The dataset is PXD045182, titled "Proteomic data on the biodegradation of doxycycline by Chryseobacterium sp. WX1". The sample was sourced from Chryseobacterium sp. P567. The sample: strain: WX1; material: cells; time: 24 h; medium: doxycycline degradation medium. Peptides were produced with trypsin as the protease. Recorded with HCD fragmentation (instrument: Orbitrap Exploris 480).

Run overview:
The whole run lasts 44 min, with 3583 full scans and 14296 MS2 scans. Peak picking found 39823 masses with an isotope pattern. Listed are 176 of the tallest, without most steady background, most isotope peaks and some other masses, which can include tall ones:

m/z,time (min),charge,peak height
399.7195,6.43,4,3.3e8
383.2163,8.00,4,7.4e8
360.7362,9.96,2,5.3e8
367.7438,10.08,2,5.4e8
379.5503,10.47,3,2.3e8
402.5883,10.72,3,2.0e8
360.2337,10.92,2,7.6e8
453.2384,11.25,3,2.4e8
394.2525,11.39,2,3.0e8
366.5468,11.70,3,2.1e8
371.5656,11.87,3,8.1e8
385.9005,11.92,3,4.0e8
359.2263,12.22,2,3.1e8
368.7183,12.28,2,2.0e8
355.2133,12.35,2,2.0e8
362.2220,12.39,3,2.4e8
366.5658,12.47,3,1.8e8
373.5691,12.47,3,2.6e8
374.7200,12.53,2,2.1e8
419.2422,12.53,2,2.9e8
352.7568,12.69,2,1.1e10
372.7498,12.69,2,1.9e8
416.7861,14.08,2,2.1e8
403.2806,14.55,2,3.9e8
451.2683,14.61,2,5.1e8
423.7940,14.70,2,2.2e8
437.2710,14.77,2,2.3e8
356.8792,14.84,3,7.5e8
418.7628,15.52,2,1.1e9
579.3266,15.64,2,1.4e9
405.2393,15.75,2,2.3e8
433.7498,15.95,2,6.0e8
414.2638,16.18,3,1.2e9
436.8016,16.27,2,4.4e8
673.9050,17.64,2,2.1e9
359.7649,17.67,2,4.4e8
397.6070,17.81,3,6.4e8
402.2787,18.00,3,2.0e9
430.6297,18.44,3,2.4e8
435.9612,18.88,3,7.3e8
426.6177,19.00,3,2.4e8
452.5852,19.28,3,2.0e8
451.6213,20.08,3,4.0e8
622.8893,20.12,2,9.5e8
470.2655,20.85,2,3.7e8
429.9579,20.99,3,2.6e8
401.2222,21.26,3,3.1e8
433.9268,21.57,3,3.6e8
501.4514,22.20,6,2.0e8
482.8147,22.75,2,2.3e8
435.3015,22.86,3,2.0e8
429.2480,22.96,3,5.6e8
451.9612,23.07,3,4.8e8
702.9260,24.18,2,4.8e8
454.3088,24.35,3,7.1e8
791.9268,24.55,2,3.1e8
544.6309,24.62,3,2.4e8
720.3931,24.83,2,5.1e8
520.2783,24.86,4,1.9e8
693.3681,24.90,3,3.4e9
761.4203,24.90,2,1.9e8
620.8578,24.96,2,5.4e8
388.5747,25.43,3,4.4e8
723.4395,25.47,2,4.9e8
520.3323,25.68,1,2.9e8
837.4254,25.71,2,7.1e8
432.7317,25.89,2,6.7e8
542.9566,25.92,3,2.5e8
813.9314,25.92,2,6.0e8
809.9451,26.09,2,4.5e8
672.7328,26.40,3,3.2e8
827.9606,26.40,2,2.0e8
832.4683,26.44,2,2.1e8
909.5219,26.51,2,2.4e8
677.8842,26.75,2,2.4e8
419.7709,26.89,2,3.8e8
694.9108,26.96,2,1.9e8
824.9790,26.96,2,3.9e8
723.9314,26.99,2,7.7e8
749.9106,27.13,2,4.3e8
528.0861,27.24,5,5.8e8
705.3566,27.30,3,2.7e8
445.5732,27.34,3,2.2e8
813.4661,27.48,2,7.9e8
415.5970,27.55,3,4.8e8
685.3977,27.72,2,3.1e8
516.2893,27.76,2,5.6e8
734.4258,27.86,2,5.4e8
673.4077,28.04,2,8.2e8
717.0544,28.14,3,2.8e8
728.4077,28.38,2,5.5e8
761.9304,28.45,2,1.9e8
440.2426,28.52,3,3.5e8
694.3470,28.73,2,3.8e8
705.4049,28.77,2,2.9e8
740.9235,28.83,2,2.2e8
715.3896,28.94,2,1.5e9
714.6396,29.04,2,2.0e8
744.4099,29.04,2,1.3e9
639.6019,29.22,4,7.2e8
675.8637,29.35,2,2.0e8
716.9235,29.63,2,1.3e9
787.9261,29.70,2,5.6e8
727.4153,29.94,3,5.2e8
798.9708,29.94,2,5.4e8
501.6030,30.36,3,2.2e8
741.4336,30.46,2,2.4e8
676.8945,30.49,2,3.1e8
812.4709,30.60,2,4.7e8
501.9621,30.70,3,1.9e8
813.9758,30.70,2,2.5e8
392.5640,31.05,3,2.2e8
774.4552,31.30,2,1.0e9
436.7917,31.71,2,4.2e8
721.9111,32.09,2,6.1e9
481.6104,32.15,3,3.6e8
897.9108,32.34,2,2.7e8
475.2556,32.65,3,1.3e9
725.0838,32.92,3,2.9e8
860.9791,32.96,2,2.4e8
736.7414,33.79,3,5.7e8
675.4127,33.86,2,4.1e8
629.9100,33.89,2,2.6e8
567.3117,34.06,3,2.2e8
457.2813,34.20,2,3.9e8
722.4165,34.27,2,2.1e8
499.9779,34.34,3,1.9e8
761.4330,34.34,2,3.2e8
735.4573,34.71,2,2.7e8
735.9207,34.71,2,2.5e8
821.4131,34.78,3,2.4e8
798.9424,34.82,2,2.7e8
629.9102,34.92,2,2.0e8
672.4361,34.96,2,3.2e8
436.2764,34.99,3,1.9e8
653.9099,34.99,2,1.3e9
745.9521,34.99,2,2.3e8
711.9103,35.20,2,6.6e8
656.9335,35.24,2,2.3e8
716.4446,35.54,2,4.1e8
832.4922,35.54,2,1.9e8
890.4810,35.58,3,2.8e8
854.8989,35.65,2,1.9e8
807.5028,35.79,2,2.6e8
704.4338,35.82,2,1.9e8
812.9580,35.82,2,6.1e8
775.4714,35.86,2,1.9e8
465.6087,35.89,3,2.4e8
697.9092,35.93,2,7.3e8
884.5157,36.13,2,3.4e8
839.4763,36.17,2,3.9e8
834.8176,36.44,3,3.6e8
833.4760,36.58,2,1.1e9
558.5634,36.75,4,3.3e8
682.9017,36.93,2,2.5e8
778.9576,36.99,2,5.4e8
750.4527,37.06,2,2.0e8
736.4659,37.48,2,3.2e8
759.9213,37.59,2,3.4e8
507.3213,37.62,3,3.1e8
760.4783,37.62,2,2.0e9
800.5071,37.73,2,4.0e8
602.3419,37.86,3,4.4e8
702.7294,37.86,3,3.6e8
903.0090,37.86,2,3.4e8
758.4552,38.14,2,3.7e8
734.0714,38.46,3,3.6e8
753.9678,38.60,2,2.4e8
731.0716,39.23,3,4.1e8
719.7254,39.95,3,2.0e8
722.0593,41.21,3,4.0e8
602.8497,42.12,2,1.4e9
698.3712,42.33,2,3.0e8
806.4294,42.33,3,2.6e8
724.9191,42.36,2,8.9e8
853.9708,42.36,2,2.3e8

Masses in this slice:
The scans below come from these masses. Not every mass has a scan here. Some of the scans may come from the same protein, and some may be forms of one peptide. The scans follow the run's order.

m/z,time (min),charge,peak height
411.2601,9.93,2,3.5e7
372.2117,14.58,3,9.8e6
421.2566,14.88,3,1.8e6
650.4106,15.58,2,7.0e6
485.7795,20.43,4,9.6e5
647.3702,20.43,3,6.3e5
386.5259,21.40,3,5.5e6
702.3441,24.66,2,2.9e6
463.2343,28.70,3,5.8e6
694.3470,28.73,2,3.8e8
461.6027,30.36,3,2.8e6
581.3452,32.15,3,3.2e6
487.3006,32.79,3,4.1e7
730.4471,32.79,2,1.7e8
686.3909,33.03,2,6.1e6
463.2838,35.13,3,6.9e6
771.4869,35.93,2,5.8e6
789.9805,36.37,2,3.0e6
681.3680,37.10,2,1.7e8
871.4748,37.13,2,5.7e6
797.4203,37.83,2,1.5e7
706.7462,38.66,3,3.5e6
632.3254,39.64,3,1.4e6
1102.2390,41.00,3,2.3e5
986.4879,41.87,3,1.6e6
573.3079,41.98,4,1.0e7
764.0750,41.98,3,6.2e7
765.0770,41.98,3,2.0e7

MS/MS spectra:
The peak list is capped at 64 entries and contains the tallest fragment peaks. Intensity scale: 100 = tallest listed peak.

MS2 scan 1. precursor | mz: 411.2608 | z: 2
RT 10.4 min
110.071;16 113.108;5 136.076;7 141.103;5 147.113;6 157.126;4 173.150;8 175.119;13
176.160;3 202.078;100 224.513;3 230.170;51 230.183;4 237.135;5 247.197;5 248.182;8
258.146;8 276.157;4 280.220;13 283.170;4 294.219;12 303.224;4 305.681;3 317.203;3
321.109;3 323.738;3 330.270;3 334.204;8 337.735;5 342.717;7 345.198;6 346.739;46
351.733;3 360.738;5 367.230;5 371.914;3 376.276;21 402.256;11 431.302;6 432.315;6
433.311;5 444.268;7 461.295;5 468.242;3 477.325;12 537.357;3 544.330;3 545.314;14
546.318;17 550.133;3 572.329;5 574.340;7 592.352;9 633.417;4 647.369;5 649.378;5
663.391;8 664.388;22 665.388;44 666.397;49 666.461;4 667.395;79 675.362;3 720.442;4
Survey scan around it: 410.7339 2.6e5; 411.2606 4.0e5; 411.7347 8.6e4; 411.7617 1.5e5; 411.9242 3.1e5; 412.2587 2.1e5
Possible identities: no reliable match

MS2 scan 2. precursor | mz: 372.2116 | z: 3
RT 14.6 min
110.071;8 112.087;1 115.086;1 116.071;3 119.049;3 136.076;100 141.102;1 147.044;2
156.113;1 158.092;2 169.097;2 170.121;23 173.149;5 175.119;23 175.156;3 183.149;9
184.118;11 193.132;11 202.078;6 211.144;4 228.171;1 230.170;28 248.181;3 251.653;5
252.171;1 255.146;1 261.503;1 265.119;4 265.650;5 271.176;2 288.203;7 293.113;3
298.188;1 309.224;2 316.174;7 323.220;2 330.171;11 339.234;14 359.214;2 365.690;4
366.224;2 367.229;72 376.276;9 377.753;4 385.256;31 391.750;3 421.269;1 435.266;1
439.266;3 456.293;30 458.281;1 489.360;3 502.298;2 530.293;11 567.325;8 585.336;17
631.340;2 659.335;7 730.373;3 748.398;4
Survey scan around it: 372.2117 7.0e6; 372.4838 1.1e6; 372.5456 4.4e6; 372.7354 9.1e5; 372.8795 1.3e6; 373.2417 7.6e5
Possible identities:
- (tmt)-HYEAPIR [0.99]
Fragment annotation: 175.12 y1, 288.20 y2, 385.26 y3, 193.13 y3^2, 456.29 y4, 585.34 y5, 748.40 y6, 367.23 b1, 184.12 b1^2, 530.29 b2, 265.65 b2^2, 659.34 b3, 330.17 b3^2, 730.37 b4, 365.69 b4^2, 158.09 y1-NH3, 271.18 y2-NH3, 439.27 y4-NH3, 567.33 y5-H2O, 339.23 a1, 502.30 a2, 631.34 a3, 141.10 internal AP-CO, 169.10 internal AP, 183.15 internal PI-CO, 211.14 internal PI, 265.12 internal YE-CO, 293.11 internal YE, 110.07 imm H, 112.09 imm R-NH3, 136.08 imm Y, 230.17 intact tag

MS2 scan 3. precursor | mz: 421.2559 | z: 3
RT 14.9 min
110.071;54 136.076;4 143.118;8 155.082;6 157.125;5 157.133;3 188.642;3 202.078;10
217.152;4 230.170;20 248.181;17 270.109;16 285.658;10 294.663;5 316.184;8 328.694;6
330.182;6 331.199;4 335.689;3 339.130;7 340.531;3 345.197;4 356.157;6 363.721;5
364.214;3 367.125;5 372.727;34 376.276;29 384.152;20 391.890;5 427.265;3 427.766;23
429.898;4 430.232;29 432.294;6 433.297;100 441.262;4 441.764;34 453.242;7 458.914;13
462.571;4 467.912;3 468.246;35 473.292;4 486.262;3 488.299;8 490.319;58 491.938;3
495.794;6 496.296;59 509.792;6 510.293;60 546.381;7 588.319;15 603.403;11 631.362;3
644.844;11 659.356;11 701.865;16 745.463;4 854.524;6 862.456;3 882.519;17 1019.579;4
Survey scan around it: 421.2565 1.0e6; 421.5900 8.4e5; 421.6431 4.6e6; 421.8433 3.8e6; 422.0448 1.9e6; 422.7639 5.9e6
Possible identities:
- DK(tmt)DALGGK(tmt) [0.99]
Fragment annotation: 376.28 y1, 188.64 y1^2, 433.30 y2, 217.15 y2^2, 490.32 y3, 603.40 y4, 473.29 b2, 588.32 b3, 294.66 b3^2, 659.36 b4, 330.18 b4^2, 285.66 b3-H2O^2, 631.36 a4, 230.17 intact tag

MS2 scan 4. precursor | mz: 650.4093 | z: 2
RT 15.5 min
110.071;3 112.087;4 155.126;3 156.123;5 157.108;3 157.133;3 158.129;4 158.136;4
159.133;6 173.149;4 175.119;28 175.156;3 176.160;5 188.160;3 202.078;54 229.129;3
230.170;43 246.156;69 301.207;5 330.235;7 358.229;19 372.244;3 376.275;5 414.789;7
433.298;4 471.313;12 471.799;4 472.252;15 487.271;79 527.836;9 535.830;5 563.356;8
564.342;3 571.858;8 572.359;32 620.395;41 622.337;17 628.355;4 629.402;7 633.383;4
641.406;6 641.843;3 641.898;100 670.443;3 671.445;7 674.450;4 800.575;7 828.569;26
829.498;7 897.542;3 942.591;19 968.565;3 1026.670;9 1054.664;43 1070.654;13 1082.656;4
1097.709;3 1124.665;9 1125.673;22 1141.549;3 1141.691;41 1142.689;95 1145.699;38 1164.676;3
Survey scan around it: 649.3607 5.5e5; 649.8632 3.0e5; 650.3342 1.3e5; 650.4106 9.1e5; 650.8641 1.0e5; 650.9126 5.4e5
Possible identities:
- (tmt)-QLK(tmt)PEAR [0.90]
Fragment annotation: 175.12 y1, 246.16 y2, 472.25 y4, 942.59 y6, 471.80 y6^2, 358.23 b1, 471.31 b2, 828.57 b3, 1054.66 b5, 527.84 b5^2, 563.36 b6^2, 157.11 y1-H2O, 229.13 y2-NH3, 330.24 a1, 800.58 a3, 1026.67 a5, 641.41 prec-H2O^2, 641.90 prec-NH3^2, 112.09 imm R-NH3, 230.17 intact tag

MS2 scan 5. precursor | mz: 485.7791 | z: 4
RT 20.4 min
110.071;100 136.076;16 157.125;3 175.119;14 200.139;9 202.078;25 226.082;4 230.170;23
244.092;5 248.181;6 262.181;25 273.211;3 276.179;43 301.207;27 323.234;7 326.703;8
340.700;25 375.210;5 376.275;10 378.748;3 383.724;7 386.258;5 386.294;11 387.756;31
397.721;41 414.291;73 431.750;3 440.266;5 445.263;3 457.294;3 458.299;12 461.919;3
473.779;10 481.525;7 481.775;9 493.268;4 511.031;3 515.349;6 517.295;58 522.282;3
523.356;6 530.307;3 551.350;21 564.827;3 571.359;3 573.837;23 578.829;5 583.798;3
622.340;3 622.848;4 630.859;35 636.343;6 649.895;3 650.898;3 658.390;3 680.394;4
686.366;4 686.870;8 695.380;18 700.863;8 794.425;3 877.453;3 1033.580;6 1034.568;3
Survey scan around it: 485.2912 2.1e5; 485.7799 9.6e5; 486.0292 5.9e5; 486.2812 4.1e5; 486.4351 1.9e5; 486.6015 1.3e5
Possible identities:
- (tmt)-ALHENISGDEIK(tmt)R [0.99]
Fragment annotation: 175.12 y1, 323.23 y3^2, 387.76 y4^2, 473.78 y6^2, 1033.58 y7, 517.30 y7^2, 573.84 y8^2, 630.86 y9^2, 695.38 y10^2, 301.21 b1, 414.29 b2, 551.35 b3, 276.18 b3^2, 680.39 b4, 340.70 b4^2, 397.72 b5^2, 583.80 b9^2, 515.35 y2-NH3, 378.75 y4-H2O^2, 564.83 y8-H2O^2, 622.34 y9-NH3^2, 686.87 y10-NH3^2, 273.21 a1, 386.29 a2, 523.36 a3, 481.53 prec-NH3^4, 226.08 internal EN-H2O, 244.09 internal EN, 110.07 imm H, 230.17 intact tag, 481.78 prec-NH3^4 M+1

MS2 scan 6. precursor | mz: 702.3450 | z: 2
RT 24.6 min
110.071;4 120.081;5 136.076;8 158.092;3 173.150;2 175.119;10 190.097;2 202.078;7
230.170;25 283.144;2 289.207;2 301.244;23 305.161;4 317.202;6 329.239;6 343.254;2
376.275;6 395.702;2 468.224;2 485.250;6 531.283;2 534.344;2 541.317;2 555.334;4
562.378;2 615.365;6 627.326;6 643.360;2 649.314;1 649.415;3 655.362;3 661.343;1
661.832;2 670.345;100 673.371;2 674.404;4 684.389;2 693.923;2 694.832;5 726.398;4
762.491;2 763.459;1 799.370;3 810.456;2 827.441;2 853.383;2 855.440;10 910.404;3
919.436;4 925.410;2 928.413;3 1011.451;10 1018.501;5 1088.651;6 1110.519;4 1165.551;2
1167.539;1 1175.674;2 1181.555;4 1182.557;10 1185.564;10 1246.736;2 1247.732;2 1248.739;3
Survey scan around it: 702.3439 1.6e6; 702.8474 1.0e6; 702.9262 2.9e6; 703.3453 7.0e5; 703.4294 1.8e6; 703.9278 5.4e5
Possible identities:
- (tmt)-VM(ox)ENAEYFR [0.99]
Fragment annotation: 175.12 y1, 485.25 y3, 799.37 y6, 928.41 y7, 329.24 b1, 919.44 b6, 158.09 y1-NH3, 305.16 y2-NH3, 468.22 y3-NH3, 910.40 y7-H2O, 1011.45 y8-CH4SO, 541.32 b3-CH4SO, 655.36 b4-CH4SO, 726.40 b5-CH4SO, 855.44 b6-CH4SO, 1018.50 b7-CH4SO, 301.24 a1, 670.35 prec-CH4SO^2, 120.08 imm F, 136.08 imm Y, 230.17 intact tag

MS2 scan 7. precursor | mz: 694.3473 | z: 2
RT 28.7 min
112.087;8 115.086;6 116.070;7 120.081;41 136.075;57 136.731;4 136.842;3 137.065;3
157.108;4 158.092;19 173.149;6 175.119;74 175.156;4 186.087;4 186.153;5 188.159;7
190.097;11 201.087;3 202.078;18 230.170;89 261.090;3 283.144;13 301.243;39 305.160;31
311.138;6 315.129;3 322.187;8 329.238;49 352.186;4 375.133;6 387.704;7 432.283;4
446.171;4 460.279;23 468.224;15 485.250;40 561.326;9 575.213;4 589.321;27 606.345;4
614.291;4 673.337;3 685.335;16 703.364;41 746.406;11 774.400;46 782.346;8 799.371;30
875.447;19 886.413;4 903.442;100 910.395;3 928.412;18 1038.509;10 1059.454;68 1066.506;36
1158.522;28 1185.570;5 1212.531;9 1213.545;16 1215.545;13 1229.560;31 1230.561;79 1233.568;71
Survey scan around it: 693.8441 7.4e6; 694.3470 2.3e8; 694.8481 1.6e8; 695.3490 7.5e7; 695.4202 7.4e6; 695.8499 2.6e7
Compared with scan 6, this peptide measures about 16.00 Da lighter. Shared peaks include that scan's b1, y1, y3, y6 and y7. Shifted by that mass: that scan's b6 to 903.44.
Possible identities:
- (tmt)-VMENAEYFR [0.99]
Fragment annotation: 175.12 y1, 322.19 y2, 485.25 y3, 614.29 y4, 685.34 y5, 799.37 y6, 928.41 y7, 1059.45 y8, 329.24 b1, 460.28 b2, 589.32 b3, 703.36 b4, 774.40 b5, 903.44 b6, 1066.51 b7, 157.11 y1-H2O, 158.09 y1-NH3, 305.16 y2-NH3, 468.22 y3-NH3, 782.35 y6-NH3, 886.41 b6-NH3, 301.24 a1, 432.28 a2, 561.33 a3, 746.41 a5, 875.45 a6, 1038.51 a7, 186.09 internal NA, 201.09 internal AE, 261.09 internal ME, 283.14 internal YF-CO, 311.14 internal YF, 315.13 internal ENA, 375.13 internal MEN, 446.17 internal MENA, 112.09 imm R-NH3, 120.08 imm F, 136.08 imm Y, 230.17 intact tag

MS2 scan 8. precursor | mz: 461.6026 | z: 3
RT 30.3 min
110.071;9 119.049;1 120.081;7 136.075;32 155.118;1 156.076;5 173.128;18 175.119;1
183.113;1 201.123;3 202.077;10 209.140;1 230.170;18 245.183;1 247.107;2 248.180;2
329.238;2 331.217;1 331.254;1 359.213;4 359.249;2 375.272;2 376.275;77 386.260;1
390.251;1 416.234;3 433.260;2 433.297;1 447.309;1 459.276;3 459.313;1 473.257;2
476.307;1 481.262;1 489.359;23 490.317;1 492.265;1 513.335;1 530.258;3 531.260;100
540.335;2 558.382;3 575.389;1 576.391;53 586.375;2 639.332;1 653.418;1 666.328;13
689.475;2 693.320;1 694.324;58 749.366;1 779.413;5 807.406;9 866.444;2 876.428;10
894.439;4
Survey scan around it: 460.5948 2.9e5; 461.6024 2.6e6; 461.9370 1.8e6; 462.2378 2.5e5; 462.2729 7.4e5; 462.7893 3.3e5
Possible identities:
- (tmt)-EGDYLSIK(tmt) [0.99]
Fragment annotation: 376.28 y1, 489.36 y2, 245.18 y2^2, 576.39 y3, 689.48 y4, 359.21 b1, 416.23 b2, 531.26 b3, 694.32 b4, 807.41 b5, 894.44 b6, 359.25 y1-NH3, 558.38 y3-H2O, 876.43 b6-H2O, 331.22 a1, 666.33 a4, 779.41 a5, 866.44 a6, 173.13 internal LS-CO, 183.11 internal LS-H2O, 201.12 internal LS, 136.08 imm Y, 230.17 intact tag

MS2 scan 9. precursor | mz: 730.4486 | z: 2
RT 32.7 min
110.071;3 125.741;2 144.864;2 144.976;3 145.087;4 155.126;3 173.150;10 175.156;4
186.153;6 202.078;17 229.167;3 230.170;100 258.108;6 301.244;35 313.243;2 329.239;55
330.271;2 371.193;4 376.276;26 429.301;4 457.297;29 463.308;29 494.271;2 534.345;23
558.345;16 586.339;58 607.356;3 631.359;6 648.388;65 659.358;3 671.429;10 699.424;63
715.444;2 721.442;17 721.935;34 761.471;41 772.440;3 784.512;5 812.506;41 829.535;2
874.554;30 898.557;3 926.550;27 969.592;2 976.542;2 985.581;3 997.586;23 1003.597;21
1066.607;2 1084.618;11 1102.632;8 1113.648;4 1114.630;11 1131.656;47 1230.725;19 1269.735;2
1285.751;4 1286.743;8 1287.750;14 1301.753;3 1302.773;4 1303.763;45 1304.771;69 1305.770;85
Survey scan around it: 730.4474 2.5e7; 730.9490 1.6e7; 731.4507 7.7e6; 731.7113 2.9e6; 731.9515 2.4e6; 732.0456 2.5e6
Possible identities:
- (tmt)-VQELINASK(tmt) [0.99]
Fragment annotation: 376.28 y1, 463.31 y2, 534.35 y3, 648.39 y4, 761.47 y5, 874.55 y6, 1003.60 y7, 1131.66 y8, 329.24 b1, 457.30 b2, 586.34 b3, 699.42 b4, 812.51 b5, 926.55 b6, 997.59 b7, 1084.62 b8, 631.36 y4-NH3, 985.58 y7-H2O, 1113.65 y8-H2O, 1114.63 y8-NH3, 1066.61 b8-H2O, 301.24 a1, 429.30 a2, 558.35 a3, 671.43 a4, 784.51 a5, 898.56 a6, 969.59 a7, 721.44 prec-H2O^2, 721.94 prec-NH3^2, 258.11 internal QE, 371.19 internal QEL, 230.17 intact tag

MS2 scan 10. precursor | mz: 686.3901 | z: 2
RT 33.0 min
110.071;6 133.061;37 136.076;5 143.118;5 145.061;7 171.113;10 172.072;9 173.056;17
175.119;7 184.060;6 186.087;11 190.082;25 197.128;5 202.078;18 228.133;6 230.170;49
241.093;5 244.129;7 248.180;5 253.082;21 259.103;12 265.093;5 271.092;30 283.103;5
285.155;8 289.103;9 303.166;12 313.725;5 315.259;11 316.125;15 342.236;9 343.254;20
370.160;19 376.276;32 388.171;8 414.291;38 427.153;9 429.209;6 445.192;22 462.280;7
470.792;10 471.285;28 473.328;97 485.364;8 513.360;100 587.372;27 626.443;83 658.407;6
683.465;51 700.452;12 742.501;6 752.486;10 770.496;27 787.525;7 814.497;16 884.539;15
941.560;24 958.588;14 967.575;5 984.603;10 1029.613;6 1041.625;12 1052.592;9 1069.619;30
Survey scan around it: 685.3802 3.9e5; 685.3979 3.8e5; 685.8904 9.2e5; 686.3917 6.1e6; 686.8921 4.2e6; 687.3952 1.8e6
Possible identities:
- (tmt)-IAVIGSNGQLGN [0.99]
Fragment annotation: 133.06 y1, 190.08 y2, 303.17 y3, 343.25 b1, 414.29 b2, 513.36 b3, 626.44 b4, 683.47 b5, 770.50 b6, 884.54 b7, 941.56 b8, 1069.62 b9, 172.07 y2-H2O, 173.06 y2-NH3, 285.16 y3-H2O, 752.49 b6-H2O, 1052.59 b9-NH3, 315.26 a1, 485.36 a3, 742.50 a6, 1041.63 a9, 143.12 internal AV-CO, 145.06 internal GS, 171.11 internal AV, 186.09 internal GQ, 241.09 internal GSN-H2O, 259.10 internal GSN, 316.13 internal GSNG, 230.17 intact tag

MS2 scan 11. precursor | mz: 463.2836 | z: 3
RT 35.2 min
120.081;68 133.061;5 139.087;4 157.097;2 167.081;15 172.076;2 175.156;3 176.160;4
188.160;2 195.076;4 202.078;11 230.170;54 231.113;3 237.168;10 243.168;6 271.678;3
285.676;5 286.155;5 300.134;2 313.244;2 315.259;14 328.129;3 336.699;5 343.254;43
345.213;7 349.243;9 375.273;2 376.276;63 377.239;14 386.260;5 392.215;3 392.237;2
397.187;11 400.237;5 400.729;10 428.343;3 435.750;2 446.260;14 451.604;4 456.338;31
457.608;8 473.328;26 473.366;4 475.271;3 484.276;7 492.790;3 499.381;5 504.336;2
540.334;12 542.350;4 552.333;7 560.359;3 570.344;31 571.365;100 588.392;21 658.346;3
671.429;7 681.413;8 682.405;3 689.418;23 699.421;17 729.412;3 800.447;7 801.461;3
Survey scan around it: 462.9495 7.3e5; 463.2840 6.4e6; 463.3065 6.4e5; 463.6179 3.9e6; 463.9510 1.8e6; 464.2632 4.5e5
Possible identities:
- (tmt)-ILDQFS(-h2o)PK(tmt) [0.60]
- (tmt)-LLDQFS(-h2o)PK(tmt) [0.25]
Leucine and isoleucine cannot be told apart here.
Fragment annotation, assuming the first: 376.28 y1, 473.33 y2, 237.17 y2^2, 542.35 y3, 271.68 y3^2, 689.42 y4, 345.21 y4^2, 343.25 b1, 456.34 b2, 571.37 b3, 699.42 b4, 336.70 y4-NH3^2, 800.45 y5-NH3, 400.24 y5-H2O^2, 400.73 y5-NH3^2, 681.41 b4-H2O, 315.26 a1, 428.34 a2, 671.43 a4, 457.61 prec-NH3^3, 139.09 internal S(-h2o)P-CO, 167.08 internal S(-h2o)P, 120.08 imm F, 230.17 intact tag

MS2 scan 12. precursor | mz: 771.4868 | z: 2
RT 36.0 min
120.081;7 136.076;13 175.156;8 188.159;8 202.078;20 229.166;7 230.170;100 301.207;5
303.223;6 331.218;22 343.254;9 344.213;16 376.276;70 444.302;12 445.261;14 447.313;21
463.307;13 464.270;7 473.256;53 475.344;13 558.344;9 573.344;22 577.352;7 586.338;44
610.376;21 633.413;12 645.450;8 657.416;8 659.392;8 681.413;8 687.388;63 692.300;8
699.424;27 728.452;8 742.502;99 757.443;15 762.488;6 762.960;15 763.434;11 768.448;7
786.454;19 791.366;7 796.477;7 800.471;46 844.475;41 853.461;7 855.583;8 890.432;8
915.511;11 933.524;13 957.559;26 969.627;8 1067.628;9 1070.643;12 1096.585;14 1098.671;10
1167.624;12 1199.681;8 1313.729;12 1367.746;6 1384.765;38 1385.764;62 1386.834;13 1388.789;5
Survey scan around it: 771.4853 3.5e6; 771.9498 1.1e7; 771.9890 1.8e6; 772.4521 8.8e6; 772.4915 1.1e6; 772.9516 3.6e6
Possible identities:
- (tmt)-TIENIPGLVK(tmt) [0.99]
Fragment annotation: 376.28 y1, 475.34 y2, 645.45 y4, 742.50 y5, 855.58 y6, 969.63 y7, 1098.67 y8, 331.22 b1, 444.30 b2, 573.34 b3, 687.39 b4, 800.47 b5, 1067.63 b8, 303.22 a1, 659.39 a4, 762.49 prec-H2O^2, 230.17 intact tag

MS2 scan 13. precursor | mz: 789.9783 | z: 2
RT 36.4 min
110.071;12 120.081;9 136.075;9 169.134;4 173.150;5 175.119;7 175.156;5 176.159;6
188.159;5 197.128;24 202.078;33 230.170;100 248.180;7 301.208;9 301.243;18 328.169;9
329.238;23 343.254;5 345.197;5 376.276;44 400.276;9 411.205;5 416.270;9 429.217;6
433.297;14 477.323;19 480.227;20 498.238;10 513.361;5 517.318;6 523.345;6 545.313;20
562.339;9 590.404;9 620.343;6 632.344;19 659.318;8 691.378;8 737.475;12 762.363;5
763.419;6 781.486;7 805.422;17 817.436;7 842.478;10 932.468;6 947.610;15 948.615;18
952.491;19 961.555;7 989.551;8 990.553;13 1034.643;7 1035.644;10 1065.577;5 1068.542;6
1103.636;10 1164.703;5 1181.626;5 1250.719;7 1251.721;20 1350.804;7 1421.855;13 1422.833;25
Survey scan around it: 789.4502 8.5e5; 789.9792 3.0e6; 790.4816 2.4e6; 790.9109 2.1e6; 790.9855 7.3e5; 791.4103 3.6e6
Possible identities:
- (tmt)-VSESPIFLTK(tmt) [0.99]
Fragment annotation: 376.28 y1, 477.32 y2, 590.40 y3, 737.48 y4, 947.61 y6, 1034.64 y7, 1250.72 y9, 329.24 b1, 416.27 b2, 545.31 b3, 632.34 b4, 842.48 b6, 989.55 b7, 301.24 a1, 517.32 a3, 961.56 a7, 120.08 imm F, 230.17 intact tag

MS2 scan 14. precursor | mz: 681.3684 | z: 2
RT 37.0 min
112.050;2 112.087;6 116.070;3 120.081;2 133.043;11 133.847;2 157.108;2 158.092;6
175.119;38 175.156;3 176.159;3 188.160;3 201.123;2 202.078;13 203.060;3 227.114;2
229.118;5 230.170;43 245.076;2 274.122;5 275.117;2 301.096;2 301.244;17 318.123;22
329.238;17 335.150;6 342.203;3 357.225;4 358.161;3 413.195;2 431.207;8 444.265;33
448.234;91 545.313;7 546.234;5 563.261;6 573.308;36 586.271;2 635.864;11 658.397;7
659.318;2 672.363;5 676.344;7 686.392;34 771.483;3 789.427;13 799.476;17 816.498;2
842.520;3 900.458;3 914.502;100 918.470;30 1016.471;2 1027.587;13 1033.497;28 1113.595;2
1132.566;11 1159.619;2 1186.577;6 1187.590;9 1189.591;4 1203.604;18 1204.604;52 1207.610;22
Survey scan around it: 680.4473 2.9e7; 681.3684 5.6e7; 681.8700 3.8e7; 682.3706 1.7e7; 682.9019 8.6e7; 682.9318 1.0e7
Possible identities:
- (tmt)-VDEILDLC(cam)R [0.99]
Fragment annotation: 175.12 y1, 335.15 y2, 448.23 y3, 563.26 y4, 676.34 y5, 789.43 y6, 918.47 y7, 1033.50 y8, 329.24 b1, 444.27 b2, 573.31 b3, 686.39 b4, 799.48 b5, 914.50 b6, 1027.59 b7, 157.11 y1-H2O, 158.09 y1-NH3, 318.12 y2-NH3, 431.21 y3-NH3, 546.23 y4-NH3, 659.32 y5-NH3, 900.46 y7-H2O, 1016.47 y8-NH3, 301.24 a1, 545.31 a3, 658.40 a4, 771.48 a5, 672.36 prec-H2O^2, 201.12 internal LD-CO, 229.12 internal LD, 245.08 internal DE, 274.12 internal LC(cam), 342.20 internal ILD, 358.16 internal DEI, 112.09 imm R-NH3, 133.04 imm C(cam), 230.17 intact tag

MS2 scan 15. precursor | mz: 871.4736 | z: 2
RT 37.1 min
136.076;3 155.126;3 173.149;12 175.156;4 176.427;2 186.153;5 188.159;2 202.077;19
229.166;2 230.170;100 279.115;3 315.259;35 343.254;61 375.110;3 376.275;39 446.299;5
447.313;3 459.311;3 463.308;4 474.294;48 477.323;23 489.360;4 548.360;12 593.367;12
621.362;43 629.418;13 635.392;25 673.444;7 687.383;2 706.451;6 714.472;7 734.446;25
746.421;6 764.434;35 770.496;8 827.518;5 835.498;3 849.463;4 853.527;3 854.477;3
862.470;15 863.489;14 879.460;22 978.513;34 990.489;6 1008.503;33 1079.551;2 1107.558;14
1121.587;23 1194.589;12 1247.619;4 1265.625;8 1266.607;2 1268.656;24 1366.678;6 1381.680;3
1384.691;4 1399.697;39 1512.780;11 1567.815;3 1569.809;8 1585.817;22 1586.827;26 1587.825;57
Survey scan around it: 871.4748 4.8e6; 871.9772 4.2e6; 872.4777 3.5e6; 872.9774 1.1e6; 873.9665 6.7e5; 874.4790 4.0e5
Possible identities:
- (tmt)-IMFIEDESATK(tmt) [0.99]
Fragment annotation: 376.28 y1, 477.32 y2, 548.36 y3, 635.39 y4, 764.43 y5, 879.46 y6, 1008.50 y7, 1121.59 y8, 1268.66 y9, 1399.70 y10, 343.25 b1, 474.29 b2, 621.36 b3, 734.45 b4, 863.49 b5, 978.51 b6, 1107.56 b7, 1194.59 b8, 1265.63 b9, 1366.68 b10, 459.31 y2-H2O, 746.42 y5-H2O, 990.49 y7-H2O, 1381.68 y10-H2O, 1247.62 b9-H2O, 315.26 a1, 446.30 a2, 593.37 a3, 706.45 a4, 835.50 a5, 862.47 prec-H2O^2, 279.12 internal MF, 230.17 intact tag

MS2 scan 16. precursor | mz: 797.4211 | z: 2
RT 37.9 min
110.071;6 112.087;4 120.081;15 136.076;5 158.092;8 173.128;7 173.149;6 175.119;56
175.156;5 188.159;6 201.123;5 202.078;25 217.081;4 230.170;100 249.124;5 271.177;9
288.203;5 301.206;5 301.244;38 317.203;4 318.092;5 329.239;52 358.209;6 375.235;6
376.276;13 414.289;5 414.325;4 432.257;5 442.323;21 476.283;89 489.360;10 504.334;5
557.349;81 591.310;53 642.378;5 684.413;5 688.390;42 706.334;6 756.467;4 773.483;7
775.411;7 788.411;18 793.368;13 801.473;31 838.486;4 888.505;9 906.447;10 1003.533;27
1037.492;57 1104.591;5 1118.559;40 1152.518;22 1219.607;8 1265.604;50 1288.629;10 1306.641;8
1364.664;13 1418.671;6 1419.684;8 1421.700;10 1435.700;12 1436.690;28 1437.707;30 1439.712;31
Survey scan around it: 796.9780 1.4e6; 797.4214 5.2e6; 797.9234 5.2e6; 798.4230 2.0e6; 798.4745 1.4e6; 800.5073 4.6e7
Possible identities:
- (tmt)-VLDMISDDTSLR [0.99]
Fragment annotation: 175.12 y1, 288.20 y2, 375.24 y3, 476.28 y4, 591.31 y5, 706.33 y6, 793.37 y7, 906.45 y8, 1037.49 y9, 1152.52 y10, 1265.60 y11, 329.24 b1, 442.32 b2, 557.35 b3, 688.39 b4, 801.47 b5, 888.51 b6, 1003.53 b7, 1118.56 b8, 1219.61 b9, 1306.64 b10, 158.09 y1-NH3, 271.18 y2-NH3, 358.21 y3-NH3, 1288.63 b10-H2O, 301.24 a1, 414.33 a2, 773.48 a5, 788.41 prec-H2O^2, 173.13 internal IS-CO, 201.12 internal IS, 217.08 internal DT, 318.09 internal SDD, 112.09 imm R-NH3, 230.17 intact tag

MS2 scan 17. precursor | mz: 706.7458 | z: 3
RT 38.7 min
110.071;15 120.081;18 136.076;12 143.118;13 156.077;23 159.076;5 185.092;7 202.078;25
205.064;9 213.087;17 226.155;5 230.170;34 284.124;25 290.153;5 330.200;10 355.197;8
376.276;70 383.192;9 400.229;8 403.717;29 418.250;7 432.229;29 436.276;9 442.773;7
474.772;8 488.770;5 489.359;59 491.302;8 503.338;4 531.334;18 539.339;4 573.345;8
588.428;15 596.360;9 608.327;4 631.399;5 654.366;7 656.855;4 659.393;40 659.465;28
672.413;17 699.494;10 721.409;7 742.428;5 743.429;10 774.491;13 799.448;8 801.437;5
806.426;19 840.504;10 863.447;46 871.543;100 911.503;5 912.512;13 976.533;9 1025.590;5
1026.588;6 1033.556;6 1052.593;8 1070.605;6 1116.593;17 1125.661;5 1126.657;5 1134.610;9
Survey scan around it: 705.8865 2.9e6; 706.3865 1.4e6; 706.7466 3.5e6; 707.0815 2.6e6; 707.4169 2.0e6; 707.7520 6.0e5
Possible identities:
- (tmt)-STLQM(ox)GIGTIPDAVLK(tmt) [0.99]
Fragment annotation: 376.28 y1, 489.36 y2, 588.43 y3, 659.47 y4, 774.49 y5, 871.54 y6, 436.28 y6^2, 418.25 b2, 531.33 b3, 659.39 b4, 806.43 b5, 863.45 b6, 976.53 b7, 1033.56 b8, 1134.61 b9, 1125.66 y9-NH3, 742.43 b5-CH4SO, 799.45 b6-CH4SO, 1070.61 b9-CH4SO, 1116.59 b9-H2O, 503.34 a3, 631.40 a4, 159.08 internal GT, 185.09 internal PD-CO, 205.06 internal M(ox)G, 213.09 internal PD, 284.12 internal PDA, 383.19 internal PDAV, 230.17 intact tag, 1126.66 y9-NH3 M+1

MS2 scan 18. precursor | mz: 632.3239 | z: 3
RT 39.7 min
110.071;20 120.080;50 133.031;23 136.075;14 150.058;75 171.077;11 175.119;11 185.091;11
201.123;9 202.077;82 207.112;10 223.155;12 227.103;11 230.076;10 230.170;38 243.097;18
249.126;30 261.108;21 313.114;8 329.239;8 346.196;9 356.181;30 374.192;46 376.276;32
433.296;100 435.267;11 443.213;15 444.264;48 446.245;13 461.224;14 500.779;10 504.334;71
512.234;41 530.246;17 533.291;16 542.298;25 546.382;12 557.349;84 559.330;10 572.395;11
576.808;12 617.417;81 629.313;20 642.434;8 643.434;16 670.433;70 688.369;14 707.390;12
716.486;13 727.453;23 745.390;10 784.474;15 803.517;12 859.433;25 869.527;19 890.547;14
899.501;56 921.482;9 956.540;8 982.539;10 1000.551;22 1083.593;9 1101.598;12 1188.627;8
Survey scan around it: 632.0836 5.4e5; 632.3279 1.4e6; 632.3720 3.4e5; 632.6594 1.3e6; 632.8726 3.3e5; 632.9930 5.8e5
Possible identities:
- (tmt)-VDLIGGDTTSSNSGLVM [0.99]
Fragment annotation: 150.06 y1, 249.13 y2, 329.24 b1, 444.26 b2, 557.35 b3, 670.43 b4, 727.45 b5, 784.47 b6, 899.50 b7, 1000.55 b8, 1101.60 b9, 1188.63 b10, 982.54 b8-H2O, 1083.59 b9-H2O, 642.43 a4, 230.08 internal GGD, 230.17 intact tag

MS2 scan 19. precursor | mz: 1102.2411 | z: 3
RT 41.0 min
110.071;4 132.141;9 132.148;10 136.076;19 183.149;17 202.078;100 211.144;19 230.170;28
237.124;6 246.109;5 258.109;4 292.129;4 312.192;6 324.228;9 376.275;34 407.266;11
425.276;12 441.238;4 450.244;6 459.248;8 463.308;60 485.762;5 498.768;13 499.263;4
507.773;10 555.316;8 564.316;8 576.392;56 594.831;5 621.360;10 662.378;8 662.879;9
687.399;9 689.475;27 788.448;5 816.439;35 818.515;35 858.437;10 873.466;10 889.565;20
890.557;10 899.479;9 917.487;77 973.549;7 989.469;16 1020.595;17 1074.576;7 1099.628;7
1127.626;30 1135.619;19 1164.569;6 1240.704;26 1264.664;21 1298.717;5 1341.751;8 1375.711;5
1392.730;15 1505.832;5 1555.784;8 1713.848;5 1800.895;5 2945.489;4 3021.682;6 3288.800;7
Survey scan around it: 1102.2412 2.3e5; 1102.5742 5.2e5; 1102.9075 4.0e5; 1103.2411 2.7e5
Possible identities:
- K(tmt)NNTETPIITYSGTYQEDMAEILSK(tmt) [0.98]
Fragment annotation: 376.28 y1, 463.31 y2, 576.39 y3, 689.48 y4, 818.52 y5, 1020.60 y7, 1135.62 y8, 1264.66 y9, 1392.73 y10, 1555.78 y11, 1713.85 y13, 1800.90 y14, 687.40 b4, 816.44 b5, 917.49 b6, 459.25 b6^2, 507.77 b7^2, 1127.63 b8, 564.32 b8^2, 1240.70 b9, 1341.75 b10, 899.48 b6-H2O, 450.24 b6-H2O^2, 498.77 b7-H2O^2, 499.26 b7-NH3^2, 555.32 b8-H2O^2, 662.38 b10-H2O^2, 788.45 a5, 1099.63 a8, 183.15 internal PI-CO, 211.14 internal PI, 246.11 internal SGT, 258.11 internal QE, 292.13 internal YQ, 312.19 internal TPI, 324.23 internal PII, 425.28 internal TPII, 136.08 imm Y, 230.17 intact tag, 662.88 b10-H2O^2 M+1

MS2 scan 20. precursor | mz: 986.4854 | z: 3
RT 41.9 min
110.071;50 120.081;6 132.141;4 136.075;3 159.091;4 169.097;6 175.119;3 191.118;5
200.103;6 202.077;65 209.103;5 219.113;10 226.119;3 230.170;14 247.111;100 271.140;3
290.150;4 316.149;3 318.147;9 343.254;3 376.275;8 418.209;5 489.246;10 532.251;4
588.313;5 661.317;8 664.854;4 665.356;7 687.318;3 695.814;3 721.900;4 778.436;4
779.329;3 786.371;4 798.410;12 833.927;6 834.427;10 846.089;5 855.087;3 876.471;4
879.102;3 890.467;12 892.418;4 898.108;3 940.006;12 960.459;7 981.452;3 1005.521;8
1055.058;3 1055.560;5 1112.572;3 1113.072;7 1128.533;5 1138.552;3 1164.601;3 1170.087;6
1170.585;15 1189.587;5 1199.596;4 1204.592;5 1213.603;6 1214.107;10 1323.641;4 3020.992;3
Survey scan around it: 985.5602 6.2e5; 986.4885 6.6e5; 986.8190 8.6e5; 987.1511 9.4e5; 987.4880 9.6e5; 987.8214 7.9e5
Possible identities:
- (tmt)-GVC(cam)DLADK(tmt)YDALVMVDDSHATGF [0.99]
Fragment annotation: 532.25 y5, 661.32 b4, 960.46 b7, 798.41 b10^2, 833.93 b11^2, 890.47 b12^2, 940.01 b13^2, 1005.52 b14^2, 1055.06 b15^2, 1112.57 b16^2, 1170.09 b17^2, 1213.60 b18^2, 1204.59 b18-H2O^2, 110.07 imm H, 120.08 imm F, 136.08 imm Y, 230.17 intact tag, 834.43 b11^2 M+1, 1055.56 b15^2 M+1, 1170.59 b17^2 M+1, 1214.11 b18^2 M+1

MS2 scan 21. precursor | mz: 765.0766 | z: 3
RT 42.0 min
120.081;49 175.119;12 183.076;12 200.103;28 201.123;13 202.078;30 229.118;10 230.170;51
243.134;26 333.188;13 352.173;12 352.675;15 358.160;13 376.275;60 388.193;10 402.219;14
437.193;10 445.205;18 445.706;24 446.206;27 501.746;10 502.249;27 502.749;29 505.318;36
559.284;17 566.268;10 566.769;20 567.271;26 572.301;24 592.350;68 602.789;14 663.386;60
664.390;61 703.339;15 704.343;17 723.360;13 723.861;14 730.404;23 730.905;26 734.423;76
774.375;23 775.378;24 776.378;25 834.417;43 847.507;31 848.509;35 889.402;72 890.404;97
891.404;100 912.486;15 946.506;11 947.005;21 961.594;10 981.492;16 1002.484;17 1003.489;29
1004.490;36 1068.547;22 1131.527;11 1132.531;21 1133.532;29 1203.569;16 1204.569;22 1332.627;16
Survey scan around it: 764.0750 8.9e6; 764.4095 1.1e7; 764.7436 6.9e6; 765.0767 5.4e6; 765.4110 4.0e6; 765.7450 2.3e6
Possible identities:
- (tmt)-NNNMADLEAQLIAASEK(tmt) via the M+3 peak [0.98]
Fragment annotation: 376.28 y1, 505.32 y2, 592.35 y3, 663.39 y4, 734.42 y5, 847.51 y6, 572.30 b3, 703.34 b4, 774.38 b5, 889.40 b6, 1002.48 b7, 1131.53 b8, 358.16 internal DLE, 230.17 intact tag, 664.39 y4 M+1, 704.34 b4 M+1, 775.38 b5 M+1, 776.38 b5 M+2, 848.51 y6 M+1, 890.40 b6 M+1, 891.40 b6 M+2, 1003.49 b7 M+1, 1004.49 b7 M+2, 1132.53 b8 M+1, 1133.53 b8 M+2

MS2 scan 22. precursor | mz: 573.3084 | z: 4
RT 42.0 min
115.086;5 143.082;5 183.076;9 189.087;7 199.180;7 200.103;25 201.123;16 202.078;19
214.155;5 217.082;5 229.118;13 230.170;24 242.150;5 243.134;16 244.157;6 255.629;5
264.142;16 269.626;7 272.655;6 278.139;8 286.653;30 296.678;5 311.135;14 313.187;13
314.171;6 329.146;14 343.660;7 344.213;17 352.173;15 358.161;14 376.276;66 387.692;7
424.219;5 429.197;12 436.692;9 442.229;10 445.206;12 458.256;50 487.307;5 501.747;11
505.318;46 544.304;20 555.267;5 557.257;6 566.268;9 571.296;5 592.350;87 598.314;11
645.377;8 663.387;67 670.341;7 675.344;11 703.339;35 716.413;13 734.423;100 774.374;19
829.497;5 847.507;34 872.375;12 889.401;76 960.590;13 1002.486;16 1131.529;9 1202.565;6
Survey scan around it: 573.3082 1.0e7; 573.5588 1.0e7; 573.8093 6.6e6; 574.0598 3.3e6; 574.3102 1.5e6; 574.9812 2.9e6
Possible identities:
- (tmt)-NNNMADLEAQLIAASEK(tmt) [0.99]
Fragment annotation: 376.28 y1, 505.32 y2, 592.35 y3, 296.68 y3^2, 663.39 y4, 734.42 y5, 847.51 y6, 960.59 y7, 344.21 b1, 458.26 b2, 703.34 b4, 774.37 b5, 889.40 b6, 1002.49 b7, 1131.53 b8, 1202.57 b9, 487.31 y2-H2O, 244.16 y2-H2O^2, 645.38 y4-H2O, 716.41 y5-H2O, 829.50 y6-H2O, 555.27 b3-NH3, 872.38 b6-NH3, 544.30 a3, 675.34 a4, 115.09 internal AA-CO, 143.08 internal AA, 189.09 internal SE-CO, 200.10 internal AQ, 201.12 internal DL-CO, 214.16 internal QL-CO, 217.08 internal SE, 229.12 internal DL, 242.15 internal QL, 243.13 internal LE, 311.14 internal EAQ-H2O, 313.19 internal AQL, 314.17 internal LEA, 329.15 internal EAQ, 358.16 internal DLE, 429.20 internal ADLE, 442.23 internal LEAQ, 230.17 intact tag

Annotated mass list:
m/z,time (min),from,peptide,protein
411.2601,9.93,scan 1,no label,-
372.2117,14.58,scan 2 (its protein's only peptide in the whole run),(tmt)-HYEAPIR,Hydrogenase (A0A1Z3W6N2) (rests on one peptide)
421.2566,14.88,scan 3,DK(tmt)DALGGK(tmt),Tetratricopeptide repeat protein (A0A411DRL9)
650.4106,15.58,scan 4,(tmt)-QLK(tmt)PEAR,thiL
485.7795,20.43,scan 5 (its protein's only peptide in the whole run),(tmt)-ALHENISGDEIK(tmt)R,Uncharacterized protein (A0A411DIQ0) (rests on one peptide)
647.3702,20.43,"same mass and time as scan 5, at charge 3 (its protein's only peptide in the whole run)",(tmt)-ALHENISGDEIK(tmt)R,Uncharacterized protein (A0A411DIQ0) (rests on one peptide)
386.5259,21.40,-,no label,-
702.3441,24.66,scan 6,(tmt)-VM(ox)ENAEYFR,kbl
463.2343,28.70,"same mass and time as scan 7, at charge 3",(tmt)-VMENAEYFR,kbl
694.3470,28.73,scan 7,(tmt)-VMENAEYFR,kbl
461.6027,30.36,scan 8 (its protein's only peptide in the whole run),(tmt)-EGDYLSIK(tmt),Uncharacterized protein (A0A411DQ22) (rests on one peptide)
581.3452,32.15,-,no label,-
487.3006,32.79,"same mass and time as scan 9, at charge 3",(tmt)-VQELINASK(tmt),Pyridoxamine 5'-phosphate oxidase (A0A411DJ08)
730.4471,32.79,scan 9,(tmt)-VQELINASK(tmt),Pyridoxamine 5'-phosphate oxidase (A0A411DJ08)
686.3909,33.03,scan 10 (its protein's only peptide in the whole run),(tmt)-IAVIGSNGQLGN,rfbD (rests on one peptide)
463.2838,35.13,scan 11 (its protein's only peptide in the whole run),(tmt)-ILDQFS(-h2o)PK(tmt) (I or L uncertain),DUF177 domain-containing protein (A0A411DI49) (rests on one peptide)
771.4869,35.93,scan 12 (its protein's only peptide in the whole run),(tmt)-TIENIPGLVK(tmt),Ketoacyl-ACP synthase III (A0A411DR63) (rests on one peptide)
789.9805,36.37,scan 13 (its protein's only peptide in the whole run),(tmt)-VSESPIFLTK(tmt),Circularly permuted type 2 ATP-grasp protein (A0AAD1DTT4) (rests on one peptide)
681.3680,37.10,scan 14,(tmt)-VDEILDLC(cam)R,NAD(P)H-dependent oxidoreductase subunit E (A0A411DPP5)
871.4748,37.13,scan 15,(tmt)-IMFIEDESATK(tmt),Pyridoxamine 5'-phosphate oxidase (A0A411DJ08)
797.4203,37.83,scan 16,(tmt)-VLDMISDDTSLR,kbl
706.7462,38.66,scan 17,(tmt)-STLQM(ox)GIGTIPDAVLK(tmt),Acetyl-CoA hydrolase/transferase family protein (A0A411DQA6)
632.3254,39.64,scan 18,(tmt)-VDLIGGDTTSSNSGLVM,thiL
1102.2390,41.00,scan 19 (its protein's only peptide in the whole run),K(tmt)NNTETPIITYSGTYQEDMAEILSK(tmt),DNA-binding response regulator (A0AAD0YZ03) (rests on one peptide)
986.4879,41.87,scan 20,(tmt)-GVC(cam)DLADK(tmt)YDALVMVDDSHATGF,kbl
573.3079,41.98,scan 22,(tmt)-NNNMADLEAQLIAASEK(tmt),a variant or close relative of kbl
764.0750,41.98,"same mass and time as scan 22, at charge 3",(tmt)-NNNMADLEAQLIAASEK(tmt),a variant or close relative of kbl
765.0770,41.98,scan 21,(tmt)-NNNMADLEAQLIAASEK(tmt) via the M+3 peak,a variant or close relative of kbl

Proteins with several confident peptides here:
- Scans 4 and 18: 2 peptides of Thiamine-monophosphate kinase (thiL, A0A0N0ZTT0, Chryseobacterium indologenes). These scans cover residues 129-145 and 213-219 of its 354 residues.
- Scans 6, 7, 16, 20, 21 and 22: 4 peptides of 2-amino-3-ketobutyrate coenzyme A ligase (kbl, A0A0N1KTB3, Chryseobacterium indologenes) or of its close relatives.
- Scans 9 and 15: 2 peptides of Pyridoxamine 5'-phosphate oxidase (EU348_03595, A0A411DJ08, Chryseobacterium indologenes). These scans cover residues 17-25 and 74-84 of its 172 residues.